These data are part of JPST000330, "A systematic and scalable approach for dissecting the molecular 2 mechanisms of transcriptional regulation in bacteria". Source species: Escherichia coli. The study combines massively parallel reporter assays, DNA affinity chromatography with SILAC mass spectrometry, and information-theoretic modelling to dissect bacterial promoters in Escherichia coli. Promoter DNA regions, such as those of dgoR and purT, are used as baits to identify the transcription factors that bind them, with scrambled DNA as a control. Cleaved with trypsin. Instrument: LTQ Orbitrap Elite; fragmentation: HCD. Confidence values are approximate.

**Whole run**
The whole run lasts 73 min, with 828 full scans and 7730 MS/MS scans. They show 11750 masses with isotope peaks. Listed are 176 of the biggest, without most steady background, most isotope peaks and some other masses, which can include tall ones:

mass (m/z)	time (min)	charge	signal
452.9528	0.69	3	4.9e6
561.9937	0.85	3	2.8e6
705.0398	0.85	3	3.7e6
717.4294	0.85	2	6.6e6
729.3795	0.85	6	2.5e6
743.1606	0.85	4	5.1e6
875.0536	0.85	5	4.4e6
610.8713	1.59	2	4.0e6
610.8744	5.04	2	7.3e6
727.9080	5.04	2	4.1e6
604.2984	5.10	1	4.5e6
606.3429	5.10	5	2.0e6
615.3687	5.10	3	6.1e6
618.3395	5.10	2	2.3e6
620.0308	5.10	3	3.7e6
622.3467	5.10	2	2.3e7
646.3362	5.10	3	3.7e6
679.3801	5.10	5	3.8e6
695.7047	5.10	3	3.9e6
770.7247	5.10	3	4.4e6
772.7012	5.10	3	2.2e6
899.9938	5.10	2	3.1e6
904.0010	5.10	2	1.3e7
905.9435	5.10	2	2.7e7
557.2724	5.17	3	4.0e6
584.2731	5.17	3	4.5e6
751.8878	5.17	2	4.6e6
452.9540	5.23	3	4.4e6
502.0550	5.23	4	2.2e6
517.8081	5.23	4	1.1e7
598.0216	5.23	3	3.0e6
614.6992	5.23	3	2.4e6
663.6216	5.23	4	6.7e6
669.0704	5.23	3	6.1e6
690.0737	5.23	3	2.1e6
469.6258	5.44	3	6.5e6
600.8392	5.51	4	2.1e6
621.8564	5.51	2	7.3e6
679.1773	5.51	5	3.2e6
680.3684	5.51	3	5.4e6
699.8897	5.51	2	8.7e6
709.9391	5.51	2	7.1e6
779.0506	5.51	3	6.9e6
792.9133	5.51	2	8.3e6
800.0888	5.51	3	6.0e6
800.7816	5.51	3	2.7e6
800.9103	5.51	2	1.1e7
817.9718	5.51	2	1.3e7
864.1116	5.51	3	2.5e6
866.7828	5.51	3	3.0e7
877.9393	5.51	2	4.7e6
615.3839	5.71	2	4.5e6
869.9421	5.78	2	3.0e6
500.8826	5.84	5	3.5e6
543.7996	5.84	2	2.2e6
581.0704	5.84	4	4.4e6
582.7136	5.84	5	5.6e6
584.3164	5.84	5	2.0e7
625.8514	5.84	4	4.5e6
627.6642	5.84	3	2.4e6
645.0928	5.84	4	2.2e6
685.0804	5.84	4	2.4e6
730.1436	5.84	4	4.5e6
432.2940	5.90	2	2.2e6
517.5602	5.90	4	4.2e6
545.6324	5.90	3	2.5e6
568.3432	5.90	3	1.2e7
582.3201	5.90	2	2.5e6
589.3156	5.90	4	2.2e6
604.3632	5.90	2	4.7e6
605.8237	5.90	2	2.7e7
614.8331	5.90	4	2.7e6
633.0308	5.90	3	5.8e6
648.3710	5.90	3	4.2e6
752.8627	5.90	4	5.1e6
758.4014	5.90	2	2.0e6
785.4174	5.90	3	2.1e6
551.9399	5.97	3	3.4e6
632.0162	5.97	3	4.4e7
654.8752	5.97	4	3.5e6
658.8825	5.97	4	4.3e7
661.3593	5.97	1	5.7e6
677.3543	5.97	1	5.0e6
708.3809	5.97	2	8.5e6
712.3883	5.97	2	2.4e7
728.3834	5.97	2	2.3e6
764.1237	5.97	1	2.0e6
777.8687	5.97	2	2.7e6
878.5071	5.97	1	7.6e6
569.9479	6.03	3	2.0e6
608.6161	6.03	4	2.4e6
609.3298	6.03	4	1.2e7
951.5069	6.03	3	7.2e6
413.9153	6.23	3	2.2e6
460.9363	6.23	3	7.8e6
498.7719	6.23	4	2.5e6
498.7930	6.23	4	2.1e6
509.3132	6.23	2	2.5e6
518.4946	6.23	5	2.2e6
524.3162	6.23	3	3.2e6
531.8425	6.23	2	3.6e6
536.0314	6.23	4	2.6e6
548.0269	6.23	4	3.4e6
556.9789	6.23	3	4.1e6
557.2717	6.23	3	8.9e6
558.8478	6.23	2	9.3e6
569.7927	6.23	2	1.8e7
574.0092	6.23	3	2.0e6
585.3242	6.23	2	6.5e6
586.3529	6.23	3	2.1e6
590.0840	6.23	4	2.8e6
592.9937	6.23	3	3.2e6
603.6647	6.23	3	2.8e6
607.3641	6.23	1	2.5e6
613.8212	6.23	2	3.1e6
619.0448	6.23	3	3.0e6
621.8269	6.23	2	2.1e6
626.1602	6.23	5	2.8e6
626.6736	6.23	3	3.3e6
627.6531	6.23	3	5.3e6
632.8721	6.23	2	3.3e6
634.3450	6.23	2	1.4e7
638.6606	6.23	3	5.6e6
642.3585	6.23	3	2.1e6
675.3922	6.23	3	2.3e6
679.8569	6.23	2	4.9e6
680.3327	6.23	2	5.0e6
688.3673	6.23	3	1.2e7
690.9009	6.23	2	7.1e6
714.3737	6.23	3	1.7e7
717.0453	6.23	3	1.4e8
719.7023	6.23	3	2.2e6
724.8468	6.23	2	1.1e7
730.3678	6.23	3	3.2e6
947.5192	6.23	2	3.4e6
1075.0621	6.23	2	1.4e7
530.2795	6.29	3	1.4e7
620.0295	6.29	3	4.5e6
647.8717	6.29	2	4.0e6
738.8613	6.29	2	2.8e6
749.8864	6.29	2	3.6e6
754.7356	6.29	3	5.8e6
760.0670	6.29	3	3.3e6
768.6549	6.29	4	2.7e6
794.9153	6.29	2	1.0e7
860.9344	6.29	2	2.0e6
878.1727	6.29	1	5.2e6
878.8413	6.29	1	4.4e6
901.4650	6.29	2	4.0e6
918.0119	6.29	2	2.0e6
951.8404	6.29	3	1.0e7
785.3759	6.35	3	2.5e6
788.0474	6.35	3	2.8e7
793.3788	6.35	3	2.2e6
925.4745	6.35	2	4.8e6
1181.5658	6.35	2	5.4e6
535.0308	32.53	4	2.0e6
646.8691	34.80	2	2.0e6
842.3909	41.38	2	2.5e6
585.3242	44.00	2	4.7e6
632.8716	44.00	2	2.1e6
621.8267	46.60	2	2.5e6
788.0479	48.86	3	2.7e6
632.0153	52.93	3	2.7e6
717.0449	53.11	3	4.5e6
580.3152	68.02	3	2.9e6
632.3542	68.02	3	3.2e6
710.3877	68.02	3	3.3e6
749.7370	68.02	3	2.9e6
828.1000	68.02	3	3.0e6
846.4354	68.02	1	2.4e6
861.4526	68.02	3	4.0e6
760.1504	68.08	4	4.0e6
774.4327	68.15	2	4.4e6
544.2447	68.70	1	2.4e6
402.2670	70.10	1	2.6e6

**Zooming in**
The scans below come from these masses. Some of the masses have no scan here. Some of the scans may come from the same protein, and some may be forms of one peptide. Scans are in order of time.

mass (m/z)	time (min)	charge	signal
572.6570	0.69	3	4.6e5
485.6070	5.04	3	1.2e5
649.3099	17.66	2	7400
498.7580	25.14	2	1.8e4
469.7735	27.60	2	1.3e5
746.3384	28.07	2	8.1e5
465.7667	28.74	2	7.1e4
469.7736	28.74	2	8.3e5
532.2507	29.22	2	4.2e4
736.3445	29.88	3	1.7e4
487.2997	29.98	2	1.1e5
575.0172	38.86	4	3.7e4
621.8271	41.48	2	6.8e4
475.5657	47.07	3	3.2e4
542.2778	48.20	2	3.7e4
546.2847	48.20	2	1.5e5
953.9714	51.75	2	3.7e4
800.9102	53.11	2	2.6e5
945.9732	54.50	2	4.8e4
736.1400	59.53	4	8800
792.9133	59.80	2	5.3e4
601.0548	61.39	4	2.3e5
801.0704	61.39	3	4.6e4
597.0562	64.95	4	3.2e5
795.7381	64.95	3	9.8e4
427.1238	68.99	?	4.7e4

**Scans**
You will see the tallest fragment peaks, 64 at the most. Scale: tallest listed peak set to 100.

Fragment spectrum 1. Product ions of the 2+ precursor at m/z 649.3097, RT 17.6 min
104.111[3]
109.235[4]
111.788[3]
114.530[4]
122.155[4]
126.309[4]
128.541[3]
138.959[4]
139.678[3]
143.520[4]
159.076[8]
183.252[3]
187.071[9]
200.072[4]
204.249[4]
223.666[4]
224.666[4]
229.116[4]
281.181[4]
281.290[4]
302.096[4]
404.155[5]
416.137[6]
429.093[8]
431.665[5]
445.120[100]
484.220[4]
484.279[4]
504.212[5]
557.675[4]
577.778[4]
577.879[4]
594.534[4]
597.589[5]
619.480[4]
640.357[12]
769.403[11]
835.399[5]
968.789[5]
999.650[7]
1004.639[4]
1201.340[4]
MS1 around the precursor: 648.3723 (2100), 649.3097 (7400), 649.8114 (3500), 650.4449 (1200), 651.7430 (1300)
Candidates, best first:
#1 DADNLESAQQAK(+8.01) (more likely than not)
Protein: Cyclopropane-fatty-acyl-phospholipid synthase (cfa, P0A9H7), if the peptide is right
Peak assignments: 640.357 = y6; 769.403 = y7; 187.071 = b2; 302.096 = b3; 416.137 = b4; 159.076 = a2

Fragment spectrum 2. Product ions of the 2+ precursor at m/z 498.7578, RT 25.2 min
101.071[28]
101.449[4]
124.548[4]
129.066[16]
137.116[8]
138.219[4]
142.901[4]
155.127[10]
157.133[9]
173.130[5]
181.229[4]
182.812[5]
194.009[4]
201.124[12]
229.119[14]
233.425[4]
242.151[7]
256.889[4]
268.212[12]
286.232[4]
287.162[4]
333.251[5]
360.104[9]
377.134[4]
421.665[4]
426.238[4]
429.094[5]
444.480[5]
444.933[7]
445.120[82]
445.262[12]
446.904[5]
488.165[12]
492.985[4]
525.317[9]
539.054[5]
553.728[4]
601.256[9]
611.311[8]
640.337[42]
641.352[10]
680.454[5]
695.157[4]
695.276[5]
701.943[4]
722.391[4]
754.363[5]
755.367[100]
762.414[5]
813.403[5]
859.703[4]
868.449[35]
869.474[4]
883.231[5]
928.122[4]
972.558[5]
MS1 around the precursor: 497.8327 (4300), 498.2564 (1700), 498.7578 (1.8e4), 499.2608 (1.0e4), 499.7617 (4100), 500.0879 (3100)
Candidates, best first:
#1 GALDDEQLK(+8.01) (almost certain)
Protein: D-3-phosphoglycerate dehydrogenase (serA, P0A9T2)
Peak assignments: 155.127 = y1; 268.212 = y2; 525.317 = y4; 640.337 = y5; 755.367 = y6; 868.449 = y7; 129.066 = b2; 242.151 = b3; 601.256 = b6; 137.116 = y1-H2O; 101.071 = a2; 201.124 = int LD-CO; 229.119 = int LD; 360.104 = int DDE; 488.165 = int DDEQ

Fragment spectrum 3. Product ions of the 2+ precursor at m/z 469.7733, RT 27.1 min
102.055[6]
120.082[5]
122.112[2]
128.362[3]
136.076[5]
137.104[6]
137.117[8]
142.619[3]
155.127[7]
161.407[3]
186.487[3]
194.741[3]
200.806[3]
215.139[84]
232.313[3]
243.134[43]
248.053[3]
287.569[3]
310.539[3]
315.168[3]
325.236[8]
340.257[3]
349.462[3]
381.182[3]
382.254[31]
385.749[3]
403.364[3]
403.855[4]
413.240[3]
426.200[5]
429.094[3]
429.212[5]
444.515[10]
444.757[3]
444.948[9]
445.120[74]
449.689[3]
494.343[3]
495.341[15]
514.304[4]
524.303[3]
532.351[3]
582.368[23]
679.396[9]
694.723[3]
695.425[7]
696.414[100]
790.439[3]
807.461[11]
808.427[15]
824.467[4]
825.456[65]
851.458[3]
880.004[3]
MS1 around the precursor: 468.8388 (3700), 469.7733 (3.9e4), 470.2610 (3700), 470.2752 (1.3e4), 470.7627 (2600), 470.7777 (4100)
Candidates, best first:
#1 LENSLGGIK(+8.01) (almost certain)
Protein: Small ribosomal subunit protein uS2 (rpsB, P0A7V2)
Peak assignments: 155.127 = y1; 325.236 = y3; 382.254 = y4; 495.341 = y5; 582.368 = y6; 696.414 = y7; 825.456 = y8; 243.134 = b2; 137.117 = y1-H2O; 808.427 = y8-NH3; 426.200 = b4-H2O; 215.139 = a2; 315.168 = int NSL; 102.055 = imm E

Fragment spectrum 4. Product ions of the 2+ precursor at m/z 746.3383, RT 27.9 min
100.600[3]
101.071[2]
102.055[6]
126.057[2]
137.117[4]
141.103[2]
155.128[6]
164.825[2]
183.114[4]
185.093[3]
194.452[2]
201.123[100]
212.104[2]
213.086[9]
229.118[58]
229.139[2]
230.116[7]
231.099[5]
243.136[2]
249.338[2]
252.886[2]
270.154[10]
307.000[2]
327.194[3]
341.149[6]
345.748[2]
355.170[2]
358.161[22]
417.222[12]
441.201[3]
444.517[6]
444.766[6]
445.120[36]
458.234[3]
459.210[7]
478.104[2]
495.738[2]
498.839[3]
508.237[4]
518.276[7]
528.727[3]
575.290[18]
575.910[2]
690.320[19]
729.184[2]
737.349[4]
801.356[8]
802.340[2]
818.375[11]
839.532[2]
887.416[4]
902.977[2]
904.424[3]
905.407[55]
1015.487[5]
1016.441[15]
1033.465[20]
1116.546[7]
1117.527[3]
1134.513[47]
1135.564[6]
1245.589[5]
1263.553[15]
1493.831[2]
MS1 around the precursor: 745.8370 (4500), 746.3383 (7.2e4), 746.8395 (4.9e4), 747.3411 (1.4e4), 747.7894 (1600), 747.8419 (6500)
Candidates, best first:
#1 DLETQSQDGTFDK(+8.01) (almost certain)
Protein: Small ribosomal subunit protein uS2 (rpsB, P0A7V2)
Peak assignments: 155.128 = y1; 270.154 = y2; 417.222 = y3; 518.276 = y4; 575.290 = y5; 690.320 = y6; 818.375 = y7; 905.407 = y8; 1033.465 = y9; 1134.513 = y10; 1263.553 = y11; 229.118 = b2; 358.161 = b3; 459.210 = b4; 137.117 = y1-H2O; 801.356 = y7-NH3; 1016.441 = y9-NH3; 508.237 = y9-H2O^2; 441.201 = b4-H2O; 201.123 = a2; 213.086 = int ET-H2O; 231.099 = int ET; 243.136 = int LE; 101.071 = imm Q; 102.055 = imm E

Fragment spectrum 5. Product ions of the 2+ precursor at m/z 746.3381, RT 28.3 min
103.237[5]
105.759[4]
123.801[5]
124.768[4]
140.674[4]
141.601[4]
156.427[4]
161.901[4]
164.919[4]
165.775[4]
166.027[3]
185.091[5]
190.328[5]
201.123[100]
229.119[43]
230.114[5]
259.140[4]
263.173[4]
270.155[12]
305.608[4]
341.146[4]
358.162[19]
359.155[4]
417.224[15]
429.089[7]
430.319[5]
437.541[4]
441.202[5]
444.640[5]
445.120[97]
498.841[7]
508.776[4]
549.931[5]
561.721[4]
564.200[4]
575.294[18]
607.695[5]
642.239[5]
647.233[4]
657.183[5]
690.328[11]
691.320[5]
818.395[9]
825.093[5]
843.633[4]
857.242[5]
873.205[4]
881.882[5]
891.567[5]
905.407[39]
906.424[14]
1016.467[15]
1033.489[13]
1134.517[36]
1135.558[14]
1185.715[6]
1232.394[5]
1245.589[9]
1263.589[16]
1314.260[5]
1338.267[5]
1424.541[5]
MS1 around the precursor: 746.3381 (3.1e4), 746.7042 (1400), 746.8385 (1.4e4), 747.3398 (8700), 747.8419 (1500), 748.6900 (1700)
Same precursor as scan 4 and at about the same time. Shared peaks include scan 4's b2, b3, y2, y3, y5, y6, y8 and y10.
Candidates, best first:
#1 DLETQSQDGTFDK(+8.01) (almost certain)
Protein: Small ribosomal subunit protein uS2 (rpsB, P0A7V2)
Peak assignments: 270.155 = y2; 417.224 = y3; 575.294 = y5; 690.328 = y6; 905.407 = y8; 1134.517 = y10; 229.119 = b2; 358.162 = b3; 441.202 = b4-H2O; 201.123 = a2; 230.114 = int TQ; 341.146 = int ETQ-H2O; 359.155 = int ETQ

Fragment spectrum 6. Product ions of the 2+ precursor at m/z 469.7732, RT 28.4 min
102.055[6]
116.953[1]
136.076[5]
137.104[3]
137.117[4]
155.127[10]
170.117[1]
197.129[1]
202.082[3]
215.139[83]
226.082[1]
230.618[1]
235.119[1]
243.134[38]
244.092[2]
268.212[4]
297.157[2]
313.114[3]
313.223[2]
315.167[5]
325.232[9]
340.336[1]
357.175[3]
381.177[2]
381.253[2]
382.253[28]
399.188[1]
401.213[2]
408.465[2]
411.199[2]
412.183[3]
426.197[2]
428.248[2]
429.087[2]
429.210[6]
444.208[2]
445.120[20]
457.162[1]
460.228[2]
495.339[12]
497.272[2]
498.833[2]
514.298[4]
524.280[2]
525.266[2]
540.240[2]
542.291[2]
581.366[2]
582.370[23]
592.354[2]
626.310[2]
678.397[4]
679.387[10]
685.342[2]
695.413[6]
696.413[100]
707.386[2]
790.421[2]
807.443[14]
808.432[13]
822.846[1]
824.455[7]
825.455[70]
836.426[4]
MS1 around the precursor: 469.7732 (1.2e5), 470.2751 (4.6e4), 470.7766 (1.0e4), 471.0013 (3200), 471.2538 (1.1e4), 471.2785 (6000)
Same precursor as scan 3. Recurring here: that scan's b2, y1, y3, y4, y5, y6, y7 and y8.
Candidates, best first:
#1 LENSLGGIK(+8.01) (almost certain)
Protein: Small ribosomal subunit protein uS2 (rpsB, P0A7V2)
Peak assignments: 155.127 = y1; 268.212 = y2; 325.232 = y3; 382.253 = y4; 495.339 = y5; 582.370 = y6; 696.413 = y7; 825.455 = y8; 243.134 = b2; 357.175 = b3; 444.208 = b4; 137.117 = y1-H2O; 678.397 = y7-H2O; 679.387 = y7-NH3; 807.443 = y8-H2O; 808.432 = y8-NH3; 426.197 = b4-H2O; 215.139 = a2; 202.082 = int NS; 226.082 = int EN-H2O; 244.092 = int EN; 297.157 = int NSL-H2O; 315.167 = int NSL; 102.055 = imm E

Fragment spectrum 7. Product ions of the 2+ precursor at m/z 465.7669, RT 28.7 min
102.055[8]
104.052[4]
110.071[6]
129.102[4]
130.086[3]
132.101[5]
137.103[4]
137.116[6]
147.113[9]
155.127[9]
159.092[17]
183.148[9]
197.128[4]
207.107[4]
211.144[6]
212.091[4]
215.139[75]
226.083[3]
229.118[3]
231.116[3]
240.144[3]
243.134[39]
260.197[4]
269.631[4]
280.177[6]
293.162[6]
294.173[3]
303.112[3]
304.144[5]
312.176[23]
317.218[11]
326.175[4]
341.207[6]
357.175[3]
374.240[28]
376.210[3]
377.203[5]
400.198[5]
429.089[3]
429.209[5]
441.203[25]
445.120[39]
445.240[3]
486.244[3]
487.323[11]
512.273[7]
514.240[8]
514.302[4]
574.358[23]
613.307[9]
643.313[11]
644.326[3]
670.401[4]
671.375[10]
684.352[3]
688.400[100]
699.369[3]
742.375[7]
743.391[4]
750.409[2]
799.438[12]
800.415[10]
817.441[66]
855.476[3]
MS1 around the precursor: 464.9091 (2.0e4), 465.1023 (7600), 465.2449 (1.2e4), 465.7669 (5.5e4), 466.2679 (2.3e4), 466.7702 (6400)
Relative to scan 6, this peptide measures about 8.01 Da lighter. Recurring here: scan 6's b2 and b3. Shifted by that mass: that scan's y1 to 147.113, y2 to 260.197, y3 to 317.218, y4 to 374.240, y5 to 487.323.
Candidates, best first:
#1 LENSLGGIK (almost certain)
Protein: Small ribosomal subunit protein uS2 (rpsB, P0A7V2)
Peak assignments: 147.113 = y1; 260.197 = y2; 317.218 = y3; 374.240 = y4; 487.323 = y5; 574.358 = y6; 688.400 = y7; 817.441 = y8; 243.134 = b2; 357.175 = b3; 129.102 = y1-H2O; 130.086 = y1-NH3; 671.375 = y7-NH3; 799.438 = y8-H2O; 800.415 = y8-NH3; 215.139 = a2; 102.055 = imm E

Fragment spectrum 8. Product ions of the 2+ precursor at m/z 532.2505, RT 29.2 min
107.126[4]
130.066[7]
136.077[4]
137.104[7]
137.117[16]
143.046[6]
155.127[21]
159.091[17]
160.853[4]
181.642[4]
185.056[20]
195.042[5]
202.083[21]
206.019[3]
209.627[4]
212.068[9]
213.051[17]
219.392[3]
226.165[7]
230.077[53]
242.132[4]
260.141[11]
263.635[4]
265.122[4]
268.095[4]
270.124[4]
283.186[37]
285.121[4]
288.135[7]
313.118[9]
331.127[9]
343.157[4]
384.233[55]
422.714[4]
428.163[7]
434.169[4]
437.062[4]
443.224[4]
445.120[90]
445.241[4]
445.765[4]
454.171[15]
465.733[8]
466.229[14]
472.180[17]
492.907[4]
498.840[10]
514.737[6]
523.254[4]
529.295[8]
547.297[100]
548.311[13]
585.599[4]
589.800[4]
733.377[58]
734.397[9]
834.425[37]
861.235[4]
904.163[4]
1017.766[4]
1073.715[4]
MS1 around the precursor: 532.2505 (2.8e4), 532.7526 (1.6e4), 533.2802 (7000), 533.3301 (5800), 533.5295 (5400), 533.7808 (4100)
Candidates, best first:
#1 DNTWYTGAK(+8.01) (almost certain)
Protein: Outer membrane protein A (ompA, P0A911)
Peak assignments: 155.127 = y1; 226.165 = y2; 283.186 = y3; 384.233 = y4; 547.297 = y5; 733.377 = y6; 834.425 = y7; 230.077 = b2; 331.127 = b3; 137.117 = y1-H2O; 465.733 = y8-H2O^2; 466.229 = y8-NH3^2; 212.068 = b2-H2O; 213.051 = b2-NH3; 313.118 = b3-H2O; 202.083 = a2; 260.141 = int TW-CO; 270.124 = int TW-H2O; 288.135 = int TW; 136.077 = imm Y; 159.091 = imm W

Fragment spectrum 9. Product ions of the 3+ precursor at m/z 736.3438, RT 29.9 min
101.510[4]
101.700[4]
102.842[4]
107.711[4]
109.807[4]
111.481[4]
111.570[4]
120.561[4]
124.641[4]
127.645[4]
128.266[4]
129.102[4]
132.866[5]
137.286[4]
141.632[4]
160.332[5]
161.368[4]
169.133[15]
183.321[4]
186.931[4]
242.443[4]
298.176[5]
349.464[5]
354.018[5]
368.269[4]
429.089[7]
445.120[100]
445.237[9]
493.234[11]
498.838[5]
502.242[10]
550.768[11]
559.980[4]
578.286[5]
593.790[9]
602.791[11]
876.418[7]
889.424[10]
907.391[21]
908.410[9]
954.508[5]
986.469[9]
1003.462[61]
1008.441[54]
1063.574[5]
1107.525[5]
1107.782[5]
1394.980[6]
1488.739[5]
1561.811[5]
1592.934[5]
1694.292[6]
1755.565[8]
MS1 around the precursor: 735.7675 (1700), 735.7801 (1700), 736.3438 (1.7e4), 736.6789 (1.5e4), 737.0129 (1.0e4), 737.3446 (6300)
Candidates, best first:
#1 ISARGMGESNPVTGNTC(+57.02)DNVK (highly likely)
Protein: Outer membrane protein A (ompA, P0A911)
Peak assignments: 907.391 = y8; 1008.441 = y9; 1107.525 = y10; 602.791 = y11^2; 889.424 = b9; 1003.462 = b10; 502.242 = b10^2; 550.768 = b11^2; 129.102 = y1-H2O; 593.790 = y11-H2O^2; 493.234 = b10-H2O^2; 298.176 = int PVT

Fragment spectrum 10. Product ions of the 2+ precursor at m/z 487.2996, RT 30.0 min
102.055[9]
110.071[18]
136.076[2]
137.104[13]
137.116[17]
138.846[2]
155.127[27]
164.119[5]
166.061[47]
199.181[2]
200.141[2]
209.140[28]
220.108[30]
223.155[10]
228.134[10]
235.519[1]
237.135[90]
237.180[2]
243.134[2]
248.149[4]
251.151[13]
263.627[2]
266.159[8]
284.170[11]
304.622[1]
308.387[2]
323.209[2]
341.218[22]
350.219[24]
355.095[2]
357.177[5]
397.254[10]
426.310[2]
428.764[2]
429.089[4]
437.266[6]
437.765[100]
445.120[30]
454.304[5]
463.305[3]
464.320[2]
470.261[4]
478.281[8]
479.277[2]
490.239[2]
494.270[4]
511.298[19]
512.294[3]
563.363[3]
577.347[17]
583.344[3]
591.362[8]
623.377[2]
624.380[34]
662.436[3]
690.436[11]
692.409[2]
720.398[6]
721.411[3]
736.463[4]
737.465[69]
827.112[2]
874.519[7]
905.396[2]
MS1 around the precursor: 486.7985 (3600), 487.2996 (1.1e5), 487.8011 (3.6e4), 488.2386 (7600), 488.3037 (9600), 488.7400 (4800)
Candidates, best first:
#1 VHIINLEK(+8.01) (almost certain)
Protein: Small ribosomal subunit protein uS2 (rpsB, P0A7V2)
Peak assignments: 155.127 = y1; 284.170 = y2; 397.254 = y3; 511.298 = y4; 624.380 = y5; 737.465 = y6; 874.519 = y7; 437.765 = y7^2; 237.135 = b2; 350.219 = b3; 463.305 = b4; 577.347 = b5; 690.436 = b6; 137.116 = y1-H2O; 266.159 = y2-H2O; 494.270 = y4-NH3; 428.764 = y7-H2O^2; 209.140 = a2; 662.436 = a6; 200.141 = int IN-CO; 223.155 = int HI-CO; 228.134 = int IN; 243.134 = int LE; 251.151 = int HI; 341.218 = int IIN; 357.177 = int NLE; 454.304 = int IINL; 470.261 = int INLE; 478.281 = int HIIN; 102.055 = imm E; 110.071 = imm H

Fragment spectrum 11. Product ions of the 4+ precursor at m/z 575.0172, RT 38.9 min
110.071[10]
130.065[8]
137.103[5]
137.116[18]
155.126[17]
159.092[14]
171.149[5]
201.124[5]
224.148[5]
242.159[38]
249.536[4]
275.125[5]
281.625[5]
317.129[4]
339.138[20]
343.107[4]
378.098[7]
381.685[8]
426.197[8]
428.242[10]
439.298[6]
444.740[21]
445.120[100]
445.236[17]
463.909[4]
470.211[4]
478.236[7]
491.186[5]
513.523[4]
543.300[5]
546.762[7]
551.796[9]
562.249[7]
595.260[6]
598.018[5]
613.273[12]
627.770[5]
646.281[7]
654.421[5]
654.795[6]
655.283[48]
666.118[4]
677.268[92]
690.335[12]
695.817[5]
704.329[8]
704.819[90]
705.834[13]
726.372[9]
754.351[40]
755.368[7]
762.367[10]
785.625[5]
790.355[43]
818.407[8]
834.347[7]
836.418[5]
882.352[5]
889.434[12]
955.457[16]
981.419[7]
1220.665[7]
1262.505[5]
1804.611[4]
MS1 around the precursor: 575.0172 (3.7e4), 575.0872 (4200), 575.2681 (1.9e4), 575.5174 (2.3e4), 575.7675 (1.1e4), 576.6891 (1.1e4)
Candidates, best first:
#1 K(+8.01)YDM(+15.99)DLVVC(+57.02)GHHQDFWSK(+8.01) (almost certain)
Protein: Universal stress protein A (uspA, P0AED2)
Peak assignments: 155.126 = y1; 242.159 = y2; 428.242 = y3; 690.335 = y5; 818.407 = y6; 955.457 = y7; 478.236 = y7^2; 546.762 = y8^2; 655.283 = y10^2; 704.819 = y11^2; 470.211 = y11^3; 754.351 = y12^2; 562.249 = b4; 281.625 = b4^2; 677.268 = b5; 339.138 = b5^2; 790.355 = b6; 889.434 = b7; 137.116 = y1-H2O; 224.148 = y2-H2O; 646.281 = y10-H2O^2; 695.817 = y11-H2O^2; 613.273 = b5-CH4SO; 275.125 = int HH; 317.129 = int VC(+57.02)G; 378.098 = int DM(+15.99)D; 110.071 = imm H; 159.092 = imm W

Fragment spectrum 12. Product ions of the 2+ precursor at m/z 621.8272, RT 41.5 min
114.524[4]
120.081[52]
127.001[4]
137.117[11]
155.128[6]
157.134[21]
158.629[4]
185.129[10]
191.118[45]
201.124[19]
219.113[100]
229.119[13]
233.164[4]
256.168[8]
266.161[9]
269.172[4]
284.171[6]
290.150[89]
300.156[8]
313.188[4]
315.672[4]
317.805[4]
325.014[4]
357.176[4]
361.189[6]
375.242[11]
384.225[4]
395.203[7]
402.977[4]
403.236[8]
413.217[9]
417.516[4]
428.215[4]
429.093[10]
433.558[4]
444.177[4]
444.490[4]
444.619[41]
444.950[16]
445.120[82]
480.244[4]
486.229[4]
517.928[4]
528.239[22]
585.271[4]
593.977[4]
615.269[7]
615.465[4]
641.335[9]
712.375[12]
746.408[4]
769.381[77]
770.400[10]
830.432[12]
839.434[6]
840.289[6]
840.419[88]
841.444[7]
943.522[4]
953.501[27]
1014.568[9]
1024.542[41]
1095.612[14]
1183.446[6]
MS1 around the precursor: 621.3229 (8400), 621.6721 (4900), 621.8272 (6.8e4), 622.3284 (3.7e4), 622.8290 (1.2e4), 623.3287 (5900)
Candidates, best first:
#1 FAALAGAIDEEK(+8.01) (almost certain)
Protein: Delta-aminolevulinic acid dehydratase (hemB, P0ACB2)
Peak assignments: 155.128 = y1; 284.171 = y2; 413.217 = y3; 528.239 = y4; 641.335 = y5; 769.381 = y7; 840.419 = y8; 953.501 = y9; 1024.542 = y10; 219.113 = b2; 290.150 = b3; 403.236 = b4; 830.432 = b9; 137.117 = y1-H2O; 266.161 = y2-H2O; 395.203 = y3-H2O; 191.118 = a2; 375.242 = a4; 157.134 = int AL-CO; 185.129 = int AL; 201.124 = int ID-CO; 229.119 = int ID; 256.168 = int AAL; 300.156 = int AID; 313.188 = int ALAG; 357.176 = int GAID; 120.081 = imm F

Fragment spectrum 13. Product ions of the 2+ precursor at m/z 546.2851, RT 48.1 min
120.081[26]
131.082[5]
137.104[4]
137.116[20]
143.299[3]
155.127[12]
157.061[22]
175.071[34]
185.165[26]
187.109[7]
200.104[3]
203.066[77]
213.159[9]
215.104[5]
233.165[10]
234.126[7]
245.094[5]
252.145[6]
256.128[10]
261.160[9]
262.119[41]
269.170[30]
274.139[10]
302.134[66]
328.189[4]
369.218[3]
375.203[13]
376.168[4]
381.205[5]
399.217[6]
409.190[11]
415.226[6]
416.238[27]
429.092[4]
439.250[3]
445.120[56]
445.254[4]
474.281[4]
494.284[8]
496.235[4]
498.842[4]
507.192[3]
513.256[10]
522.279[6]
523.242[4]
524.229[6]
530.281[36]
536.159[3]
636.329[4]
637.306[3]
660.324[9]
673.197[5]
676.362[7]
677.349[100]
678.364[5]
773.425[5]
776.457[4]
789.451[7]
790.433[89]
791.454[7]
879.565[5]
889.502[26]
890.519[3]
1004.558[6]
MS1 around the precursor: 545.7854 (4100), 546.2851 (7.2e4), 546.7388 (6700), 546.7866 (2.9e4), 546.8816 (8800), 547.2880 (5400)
Candidates, best first:
#1 SDVLFNFNK(+8.01) (almost certain)
Protein: Outer membrane protein A (ompA, P0A911)
Peak assignments: 155.127 = y1; 269.170 = y2; 416.238 = y3; 530.281 = y4; 677.349 = y5; 790.433 = y6; 889.502 = y7; 445.254 = y7^2; 203.066 = b2; 302.134 = b3; 137.116 = y1-H2O; 252.145 = y2-NH3; 513.256 = y4-NH3; 660.324 = y5-NH3; 175.071 = a2; 274.139 = a3; 185.165 = int VL-CO; 187.109 = int DV-CO; 213.159 = int VL; 215.104 = int DV; 233.165 = int LF-CO; 261.160 = int LF; 262.119 = int FN; 328.189 = int DVL; 375.203 = int LFN; 409.190 = int FNF; 120.081 = imm F

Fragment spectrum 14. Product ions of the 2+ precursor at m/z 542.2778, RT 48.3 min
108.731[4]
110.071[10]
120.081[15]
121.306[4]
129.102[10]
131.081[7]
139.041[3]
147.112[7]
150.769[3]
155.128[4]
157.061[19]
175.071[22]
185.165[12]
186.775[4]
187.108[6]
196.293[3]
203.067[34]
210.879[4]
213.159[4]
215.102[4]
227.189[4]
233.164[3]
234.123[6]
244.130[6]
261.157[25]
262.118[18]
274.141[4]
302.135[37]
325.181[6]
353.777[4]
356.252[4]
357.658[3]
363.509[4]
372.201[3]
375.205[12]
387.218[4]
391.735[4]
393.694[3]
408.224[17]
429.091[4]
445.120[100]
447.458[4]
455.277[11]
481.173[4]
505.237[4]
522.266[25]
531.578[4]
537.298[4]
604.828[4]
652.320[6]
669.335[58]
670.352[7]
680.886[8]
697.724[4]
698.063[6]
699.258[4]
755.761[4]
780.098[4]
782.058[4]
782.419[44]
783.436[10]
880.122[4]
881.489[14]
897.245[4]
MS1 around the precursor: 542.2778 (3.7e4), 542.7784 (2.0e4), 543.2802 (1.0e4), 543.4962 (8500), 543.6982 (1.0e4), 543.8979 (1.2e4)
Compared with scan 13, the neutral mass is about 8.01 Da lighter. Recurring here: scan 13's b2 and b3. Moved by the same mass: that scan's y1 to 147.112, y2 to 261.157, y3 to 408.224, y4 to 522.266, y5 to 669.335.
Candidates, best first:
#1 SDVLFNFNK (almost certain)
Protein: Outer membrane protein A (ompA, P0A911)
Peak assignments: 147.112 = y1; 261.157 = y2; 408.224 = y3; 522.266 = y4; 669.335 = y5; 782.419 = y6; 881.489 = y7; 203.067 = b2; 302.135 = b3; 129.102 = y1-H2O; 244.130 = y2-NH3; 505.237 = y4-NH3; 175.071 = a2; 274.141 = a3; 185.165 = int VL-CO; 187.108 = int DV-CO; 213.159 = int VL; 215.102 = int DV; 234.123 = int FN-CO; 262.118 = int FN; 375.205 = int LFN; 120.081 = imm F

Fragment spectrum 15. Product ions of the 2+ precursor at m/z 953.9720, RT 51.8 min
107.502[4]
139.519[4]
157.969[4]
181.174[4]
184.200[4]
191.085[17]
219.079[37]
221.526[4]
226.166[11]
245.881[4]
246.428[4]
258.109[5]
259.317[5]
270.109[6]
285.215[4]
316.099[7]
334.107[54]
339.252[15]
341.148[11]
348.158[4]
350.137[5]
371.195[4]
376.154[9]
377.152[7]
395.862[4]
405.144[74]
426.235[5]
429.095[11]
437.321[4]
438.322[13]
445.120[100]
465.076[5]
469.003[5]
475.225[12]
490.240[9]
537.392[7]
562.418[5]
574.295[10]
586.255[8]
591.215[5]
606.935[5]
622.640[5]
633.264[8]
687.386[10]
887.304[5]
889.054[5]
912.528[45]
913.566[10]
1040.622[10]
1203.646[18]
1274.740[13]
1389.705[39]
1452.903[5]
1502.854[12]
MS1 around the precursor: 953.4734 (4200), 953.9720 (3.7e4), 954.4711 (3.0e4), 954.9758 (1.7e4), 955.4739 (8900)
Candidates, best first:
#1 M(+15.99)ADAIDAYQPDYVVLAK(+8.01) (almost certain)
Protein: Formyltetrahydrofolate deformylase (purU, P37051)
Peak assignments: 226.166 = y2; 339.252 = y3; 438.322 = y4; 537.392 = y5; 912.528 = y8; 1203.646 = y10; 1389.705 = y12; 219.079 = b2; 334.107 = b3; 405.144 = b4; 633.264 = b6; 270.109 = b3-CH4SO; 316.099 = b3-H2O; 341.148 = b4-CH4SO; 191.085 = a2; 377.152 = a4; 258.109 = int ADA; 350.137 = int DAY; 371.195 = int ADAI; 376.154 = int PDY

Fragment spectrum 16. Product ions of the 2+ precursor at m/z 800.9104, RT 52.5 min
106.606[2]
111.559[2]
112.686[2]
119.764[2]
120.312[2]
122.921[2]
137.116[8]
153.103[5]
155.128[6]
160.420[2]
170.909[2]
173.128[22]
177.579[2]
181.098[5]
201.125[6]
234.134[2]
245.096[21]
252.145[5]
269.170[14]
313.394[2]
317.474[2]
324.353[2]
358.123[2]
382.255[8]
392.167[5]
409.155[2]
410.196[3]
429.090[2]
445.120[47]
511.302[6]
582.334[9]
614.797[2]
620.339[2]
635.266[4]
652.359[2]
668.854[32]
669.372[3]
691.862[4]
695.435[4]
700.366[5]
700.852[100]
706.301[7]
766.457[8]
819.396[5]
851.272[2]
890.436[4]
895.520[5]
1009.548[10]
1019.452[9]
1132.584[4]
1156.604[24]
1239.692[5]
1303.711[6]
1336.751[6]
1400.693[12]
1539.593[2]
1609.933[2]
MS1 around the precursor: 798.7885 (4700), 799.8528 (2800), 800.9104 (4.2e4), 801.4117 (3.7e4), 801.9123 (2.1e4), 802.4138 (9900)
Candidates, best first:
#1 TVPM(+15.99)FNEALAELNK(+8.01) (almost certain)
Protein: Small ribosomal subunit protein uS2 (rpsB, P0A7V2)
Peak assignments: 155.128 = y1; 269.170 = y2; 382.255 = y3; 511.302 = y4; 582.334 = y5; 766.457 = y7; 1009.548 = y9; 1156.604 = y10; 1400.693 = y12; 700.852 = y12^2; 201.125 = b2; 137.116 = y1-H2O; 252.145 = y2-NH3; 668.854 = y12-CH4SO^2; 173.128 = a2; 245.096 = int PM(+15.99); 392.167 = int PM(+15.99)F; 409.155 = int M(+15.99)FN

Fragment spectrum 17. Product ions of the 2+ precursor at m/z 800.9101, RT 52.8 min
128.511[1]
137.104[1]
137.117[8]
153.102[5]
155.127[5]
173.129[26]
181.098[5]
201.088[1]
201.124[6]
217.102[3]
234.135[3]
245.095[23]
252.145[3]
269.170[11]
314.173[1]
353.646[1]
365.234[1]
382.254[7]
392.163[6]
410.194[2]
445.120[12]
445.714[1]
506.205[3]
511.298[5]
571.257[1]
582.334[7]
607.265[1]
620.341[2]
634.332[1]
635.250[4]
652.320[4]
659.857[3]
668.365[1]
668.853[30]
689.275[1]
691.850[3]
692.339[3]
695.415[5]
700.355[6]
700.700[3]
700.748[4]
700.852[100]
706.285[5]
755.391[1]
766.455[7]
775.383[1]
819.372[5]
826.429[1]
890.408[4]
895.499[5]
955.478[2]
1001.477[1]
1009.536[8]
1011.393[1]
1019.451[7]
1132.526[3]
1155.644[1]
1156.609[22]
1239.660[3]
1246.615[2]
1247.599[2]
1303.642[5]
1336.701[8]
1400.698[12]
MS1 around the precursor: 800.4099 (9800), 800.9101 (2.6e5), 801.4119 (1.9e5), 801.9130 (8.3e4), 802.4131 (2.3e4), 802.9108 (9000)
Same precursor as scan 16 and at about the same time. Recurring here: scan 16's y3, y4, y5, y7, y9, y10, y12 and y12^2.
Candidates, best first:
#1 TVPM(+15.99)FNEALAELNK(+8.01) (almost certain)
Protein: Small ribosomal subunit protein uS2 (rpsB, P0A7V2)
Peak assignments: 155.127 = y1; 269.170 = y2; 382.254 = y3; 511.298 = y4; 582.334 = y5; 695.415 = y6; 766.455 = y7; 895.499 = y8; 1009.536 = y9; 1156.609 = y10; 1303.642 = y11; 652.320 = y11^2; 1400.698 = y12; 700.852 = y12^2; 201.124 = b2; 137.117 = y1-H2O; 252.145 = y2-NH3; 1336.701 = y12-CH4SO; 668.853 = y12-CH4SO^2; 691.850 = y12-H2O^2; 692.339 = y12-NH3^2; 1001.477 = b9-H2O; 173.129 = a2; 201.088 = int EA; 217.102 = int PM(+15.99)-CO; 245.095 = int PM(+15.99); 314.173 = int EAL; 392.163 = int PM(+15.99)F; 506.205 = int PM(+15.99)FN; 635.250 = int PM(+15.99)FNE; 706.285 = int PM(+15.99)FNEA

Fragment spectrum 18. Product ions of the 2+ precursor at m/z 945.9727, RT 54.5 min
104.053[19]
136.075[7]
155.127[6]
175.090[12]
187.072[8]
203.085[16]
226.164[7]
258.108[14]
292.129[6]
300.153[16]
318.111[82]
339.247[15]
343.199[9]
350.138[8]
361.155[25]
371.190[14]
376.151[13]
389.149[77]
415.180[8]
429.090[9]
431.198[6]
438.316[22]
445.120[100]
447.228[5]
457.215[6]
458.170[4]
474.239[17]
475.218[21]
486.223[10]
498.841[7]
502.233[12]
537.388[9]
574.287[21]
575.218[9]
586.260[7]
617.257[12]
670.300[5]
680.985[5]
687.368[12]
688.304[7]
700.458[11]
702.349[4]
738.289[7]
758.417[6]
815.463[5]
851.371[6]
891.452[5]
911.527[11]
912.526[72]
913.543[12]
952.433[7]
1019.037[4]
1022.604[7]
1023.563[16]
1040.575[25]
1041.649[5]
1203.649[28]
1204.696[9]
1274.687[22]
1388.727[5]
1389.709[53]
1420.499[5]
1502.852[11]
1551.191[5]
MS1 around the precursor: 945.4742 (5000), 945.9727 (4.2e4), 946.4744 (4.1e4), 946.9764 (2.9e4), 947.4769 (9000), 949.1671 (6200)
Relative to scan 15, this peptide measures about 16.00 Da lighter. The peaks in common include that scan's y2, y3, y4, y5, y8, y10 and y12. Shifted by that mass: that scan's b2 to 203.085, b3 to 318.111, b4 to 389.149, b6 to 617.257.
Candidates, best first:
#1 MADAIDAYQPDYVVLAK(+8.01) (almost certain)
Protein: Formyltetrahydrofolate deformylase (purU, P37051)
Peak assignments: 155.127 = y1; 226.164 = y2; 339.247 = y3; 438.316 = y4; 537.388 = y5; 912.526 = y8; 1040.575 = y9; 1203.649 = y10; 1274.687 = y11; 1389.709 = y12; 203.085 = b2; 318.111 = b3; 389.149 = b4; 502.233 = b5; 617.257 = b6; 1023.563 = y9-NH3; 175.090 = a2; 361.155 = a4; 474.239 = a5; 187.072 = int AD; 258.108 = int ADA; 292.129 = int YQ; 300.153 = int DAI; 371.190 = int ADAI; 376.151 = int PDY; 415.180 = int DAID; 475.218 = int PDYV; 574.287 = int PDYVV; 687.368 = int PDYVVL; 104.053 = imm M; 136.075 = imm Y

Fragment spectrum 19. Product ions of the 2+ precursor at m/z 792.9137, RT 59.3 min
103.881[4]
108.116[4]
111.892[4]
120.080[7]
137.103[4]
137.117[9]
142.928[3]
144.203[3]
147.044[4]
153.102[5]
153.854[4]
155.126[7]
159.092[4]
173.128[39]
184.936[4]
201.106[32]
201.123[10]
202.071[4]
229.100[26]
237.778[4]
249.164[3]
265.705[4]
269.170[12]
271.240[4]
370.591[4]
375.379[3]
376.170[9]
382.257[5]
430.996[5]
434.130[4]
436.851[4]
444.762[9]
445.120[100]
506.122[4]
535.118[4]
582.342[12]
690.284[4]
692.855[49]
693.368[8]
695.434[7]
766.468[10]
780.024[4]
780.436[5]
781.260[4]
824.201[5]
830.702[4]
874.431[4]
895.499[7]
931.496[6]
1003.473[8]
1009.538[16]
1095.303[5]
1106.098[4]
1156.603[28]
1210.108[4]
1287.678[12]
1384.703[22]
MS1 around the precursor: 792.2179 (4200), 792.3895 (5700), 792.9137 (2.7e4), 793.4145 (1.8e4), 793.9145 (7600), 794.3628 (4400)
Compared with scan 17, the neutral mass is about 15.99 Da lighter. The peaks in common include that scan's y1, y2, y3, y5, y7, y8, y9 and y10. Shifted by that mass, divided by the ion's charge: scan 17's y12 to 1384.703, y12^2 to 692.855.
Candidates, best first:
#1 TVPMFNEALAELNK(+8.01) (almost certain)
Protein: Small ribosomal subunit protein uS2 (rpsB, P0A7V2)
Peak assignments: 155.126 = y1; 269.170 = y2; 382.257 = y3; 582.342 = y5; 766.468 = y7; 895.499 = y8; 1009.538 = y9; 1156.603 = y10; 1384.703 = y12; 692.855 = y12^2; 201.123 = b2; 1003.473 = b9; 137.117 = y1-H2O; 173.128 = a2; 376.170 = int PMF; 120.080 = imm F

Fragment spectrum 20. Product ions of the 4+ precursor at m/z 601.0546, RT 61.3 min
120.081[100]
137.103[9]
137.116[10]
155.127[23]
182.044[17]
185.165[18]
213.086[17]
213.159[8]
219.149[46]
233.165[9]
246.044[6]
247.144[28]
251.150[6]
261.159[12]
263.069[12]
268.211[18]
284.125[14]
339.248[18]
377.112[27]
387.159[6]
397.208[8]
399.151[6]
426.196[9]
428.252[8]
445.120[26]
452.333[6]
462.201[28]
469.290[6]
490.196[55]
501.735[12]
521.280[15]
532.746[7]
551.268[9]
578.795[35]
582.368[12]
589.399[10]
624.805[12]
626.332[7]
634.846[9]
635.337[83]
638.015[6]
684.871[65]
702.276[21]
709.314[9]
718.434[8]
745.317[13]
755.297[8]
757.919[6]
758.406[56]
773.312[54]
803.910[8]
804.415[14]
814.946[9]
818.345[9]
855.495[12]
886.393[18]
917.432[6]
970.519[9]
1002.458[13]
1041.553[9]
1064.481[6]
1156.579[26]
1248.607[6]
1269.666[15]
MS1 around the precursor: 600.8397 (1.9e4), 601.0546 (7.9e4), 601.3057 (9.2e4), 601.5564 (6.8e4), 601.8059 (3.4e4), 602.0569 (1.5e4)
Candidates, best first:
#1 DM(+15.99)GGLPDALFVIDADHEHIAIK(+8.01) (almost certain)
Protein: Small ribosomal subunit protein uS2 (rpsB, P0A7V2)
Peak assignments: 155.127 = y1; 268.211 = y2; 339.248 = y3; 452.333 = y4; 718.434 = y6; 855.495 = y7; 428.252 = y7^2; 970.519 = y8; 1041.553 = y9; 521.280 = y9^2; 1156.579 = y10; 578.795 = y10^2; 1269.666 = y11; 635.337 = y11^2; 684.871 = y12^2; 758.406 = y13^2; 814.946 = y14^2; 263.069 = b2; 377.112 = b4; 490.196 = b5; 702.276 = b7; 773.312 = b8; 886.393 = b9; 137.116 = y1-H2O; 626.332 = y11-H2O^2; 426.196 = b5-CH4SO; 709.314 = b8-CH4SO; 755.297 = b8-H2O; 462.201 = a5; 745.317 = a8; 185.165 = int VI-CO; 213.086 = int PD; 213.159 = int VI; 219.149 = int FV-CO; 233.165 = int LF-CO; 247.144 = int FV; 251.150 = int HI; 261.159 = int LF; 284.125 = int PDA; 397.208 = int LPDA; 120.081 = imm F

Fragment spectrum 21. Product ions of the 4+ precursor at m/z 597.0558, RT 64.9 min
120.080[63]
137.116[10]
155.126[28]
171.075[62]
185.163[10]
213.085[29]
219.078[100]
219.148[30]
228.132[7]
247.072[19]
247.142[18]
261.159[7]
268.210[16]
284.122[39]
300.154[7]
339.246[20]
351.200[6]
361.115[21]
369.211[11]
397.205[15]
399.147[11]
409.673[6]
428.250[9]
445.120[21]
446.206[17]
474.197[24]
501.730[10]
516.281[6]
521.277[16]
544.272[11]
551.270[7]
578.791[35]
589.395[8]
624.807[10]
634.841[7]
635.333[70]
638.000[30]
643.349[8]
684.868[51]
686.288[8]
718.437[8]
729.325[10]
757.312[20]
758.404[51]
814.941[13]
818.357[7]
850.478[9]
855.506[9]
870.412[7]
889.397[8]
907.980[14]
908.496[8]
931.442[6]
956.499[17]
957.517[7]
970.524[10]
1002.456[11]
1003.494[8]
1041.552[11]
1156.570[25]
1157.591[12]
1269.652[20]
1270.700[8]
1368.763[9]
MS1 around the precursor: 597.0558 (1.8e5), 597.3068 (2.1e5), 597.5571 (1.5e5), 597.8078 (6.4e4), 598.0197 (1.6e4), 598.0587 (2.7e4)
Relative to scan 20, the neutral mass is about 16.00 Da lighter. The peaks in common include scan 20's y9^2, y10, y10^2, y11, y11^2, y12^2, y13^2 and y14^2. Shifted by that mass: that scan's b2 to 247.072, b4 to 361.115, b5 to 474.197, b7 to 686.288, b8 to 757.312.
Candidates, best first:
#1 DMGGLPDALFVIDADHEHIAIK(+8.01) (almost certain)
Protein: Small ribosomal subunit protein uS2 (rpsB, P0A7V2)
Peak assignments: 155.126 = y1; 268.210 = y2; 339.246 = y3; 589.395 = y5; 718.437 = y6; 855.506 = y7; 428.250 = y7^2; 970.524 = y8; 1041.552 = y9; 521.277 = y9^2; 1156.570 = y10; 578.791 = y10^2; 1269.652 = y11; 635.333 = y11^2; 684.868 = y12^2; 758.404 = y13^2; 814.941 = y14^2; 850.478 = y15^2; 907.980 = y16^2; 956.499 = y17^2; 638.000 = y17^3; 247.072 = b2; 361.115 = b4; 474.197 = b5; 686.288 = b7; 757.312 = b8; 870.412 = b9; 137.116 = y1-H2O; 351.200 = y6-NH3^2; 219.078 = a2; 446.206 = a5; 213.085 = int PD; 219.148 = int FV-CO; 228.132 = int GGL; 247.142 = int FV; 261.159 = int LF; 284.122 = int PDA; 300.154 = int DAL; 397.205 = int LPDA; 544.272 = int PDALF; 120.080 = imm F

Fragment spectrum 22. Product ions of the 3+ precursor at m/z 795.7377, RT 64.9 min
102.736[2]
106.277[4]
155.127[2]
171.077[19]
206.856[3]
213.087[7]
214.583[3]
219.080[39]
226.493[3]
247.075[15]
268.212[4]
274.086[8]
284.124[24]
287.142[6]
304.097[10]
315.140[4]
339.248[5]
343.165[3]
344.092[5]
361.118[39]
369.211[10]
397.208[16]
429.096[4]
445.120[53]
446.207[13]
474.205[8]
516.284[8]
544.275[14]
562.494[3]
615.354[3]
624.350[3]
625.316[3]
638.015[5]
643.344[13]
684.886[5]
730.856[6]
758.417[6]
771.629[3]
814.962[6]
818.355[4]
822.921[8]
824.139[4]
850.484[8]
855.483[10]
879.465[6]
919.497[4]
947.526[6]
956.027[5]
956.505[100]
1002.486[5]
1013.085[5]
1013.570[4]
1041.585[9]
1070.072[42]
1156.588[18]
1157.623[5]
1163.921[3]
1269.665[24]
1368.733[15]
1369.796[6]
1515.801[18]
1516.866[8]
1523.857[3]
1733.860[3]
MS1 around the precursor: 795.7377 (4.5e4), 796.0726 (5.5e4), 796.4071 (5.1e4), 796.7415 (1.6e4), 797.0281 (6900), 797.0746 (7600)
Same neutral mass as scan 21, at another charge and at about the same time. Recurring here: that scan's b5, y1, y2, y3, y10, y11, y13^2 and y17^2.
Candidates, best first:
#1 DMGGLPDALFVIDADHEHIAIK(+8.01) (almost certain)
Protein: Small ribosomal subunit protein uS2 (rpsB, P0A7V2)
Peak assignments: 155.127 = y1; 268.212 = y2; 339.248 = y3; 855.483 = y7; 1156.588 = y10; 1269.665 = y11; 1368.733 = y12; 1515.801 = y13; 758.417 = y13^2; 814.962 = y14^2; 956.505 = y17^2; 1070.072 = y20^2; 247.075 = b2; 304.097 = b3; 361.118 = b4; 474.205 = b5; 219.080 = a2; 446.207 = a5; 213.087 = int PD; 284.124 = int PDA; 397.208 = int LPDA; 544.275 = int PDALF; 643.344 = int PDALFV

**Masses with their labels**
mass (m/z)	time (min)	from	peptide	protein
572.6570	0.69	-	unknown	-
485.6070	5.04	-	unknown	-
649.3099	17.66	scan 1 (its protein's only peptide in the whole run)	DADNLESAQQAK(+8.01) (uncertain)	cfa, if the peptide is right (rests on one peptide)
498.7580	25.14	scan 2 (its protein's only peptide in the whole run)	GALDDEQLK(+8.01)	serA (rests on one peptide)
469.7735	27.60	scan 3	LENSLGGIK(+8.01)	rpsB
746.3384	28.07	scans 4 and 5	DLETQSQDGTFDK(+8.01)	rpsB
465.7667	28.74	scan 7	LENSLGGIK	rpsB
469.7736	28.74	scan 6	LENSLGGIK(+8.01)	rpsB
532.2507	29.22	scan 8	DNTWYTGAK(+8.01)	ompA
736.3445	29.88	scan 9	ISARGMGESNPVTGNTC(+57.02)DNVK	ompA
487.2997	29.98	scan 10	VHIINLEK(+8.01)	rpsB
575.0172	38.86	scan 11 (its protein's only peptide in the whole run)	K(+8.01)YDM(+15.99)DLVVC(+57.02)GHHQDFWSK(+8.01)	uspA (rests on one peptide)
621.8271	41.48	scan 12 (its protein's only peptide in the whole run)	FAALAGAIDEEK(+8.01)	hemB (rests on one peptide)
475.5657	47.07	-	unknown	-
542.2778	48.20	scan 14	SDVLFNFNK	ompA
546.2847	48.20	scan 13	SDVLFNFNK(+8.01)	ompA
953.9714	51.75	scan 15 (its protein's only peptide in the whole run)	M(+15.99)ADAIDAYQPDYVVLAK(+8.01)	purU (rests on one peptide)
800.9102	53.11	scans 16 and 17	TVPM(+15.99)FNEALAELNK(+8.01)	rpsB
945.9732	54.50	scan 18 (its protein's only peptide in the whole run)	MADAIDAYQPDYVVLAK(+8.01)	purU (rests on one peptide)
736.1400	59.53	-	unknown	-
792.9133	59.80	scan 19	TVPMFNEALAELNK(+8.01)	rpsB
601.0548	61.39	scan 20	DM(+15.99)GGLPDALFVIDADHEHIAIK(+8.01)	rpsB
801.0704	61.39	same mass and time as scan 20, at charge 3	DM(+15.99)GGLPDALFVIDADHEHIAIK(+8.01)	rpsB
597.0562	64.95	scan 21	DMGGLPDALFVIDADHEHIAIK(+8.01)	rpsB
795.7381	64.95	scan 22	DMGGLPDALFVIDADHEHIAIK(+8.01)	rpsB
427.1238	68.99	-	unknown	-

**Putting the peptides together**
- Scans 3, 4, 5, 6, 7, 10, 16, 17, 19, 20, 21 and 22: 5 peptides of Small ribosomal subunit protein uS2 (rpsB, P0A7V2). These scans cover residues 38-59, 116-128 and 144-174 of its 241 residues.
- Scans 8, 9, 13 and 14: 3 peptides of Outer membrane protein A (ompA, P0A911). These scans cover residues 25-33, 219-227 and 295-315 of its 346 residues.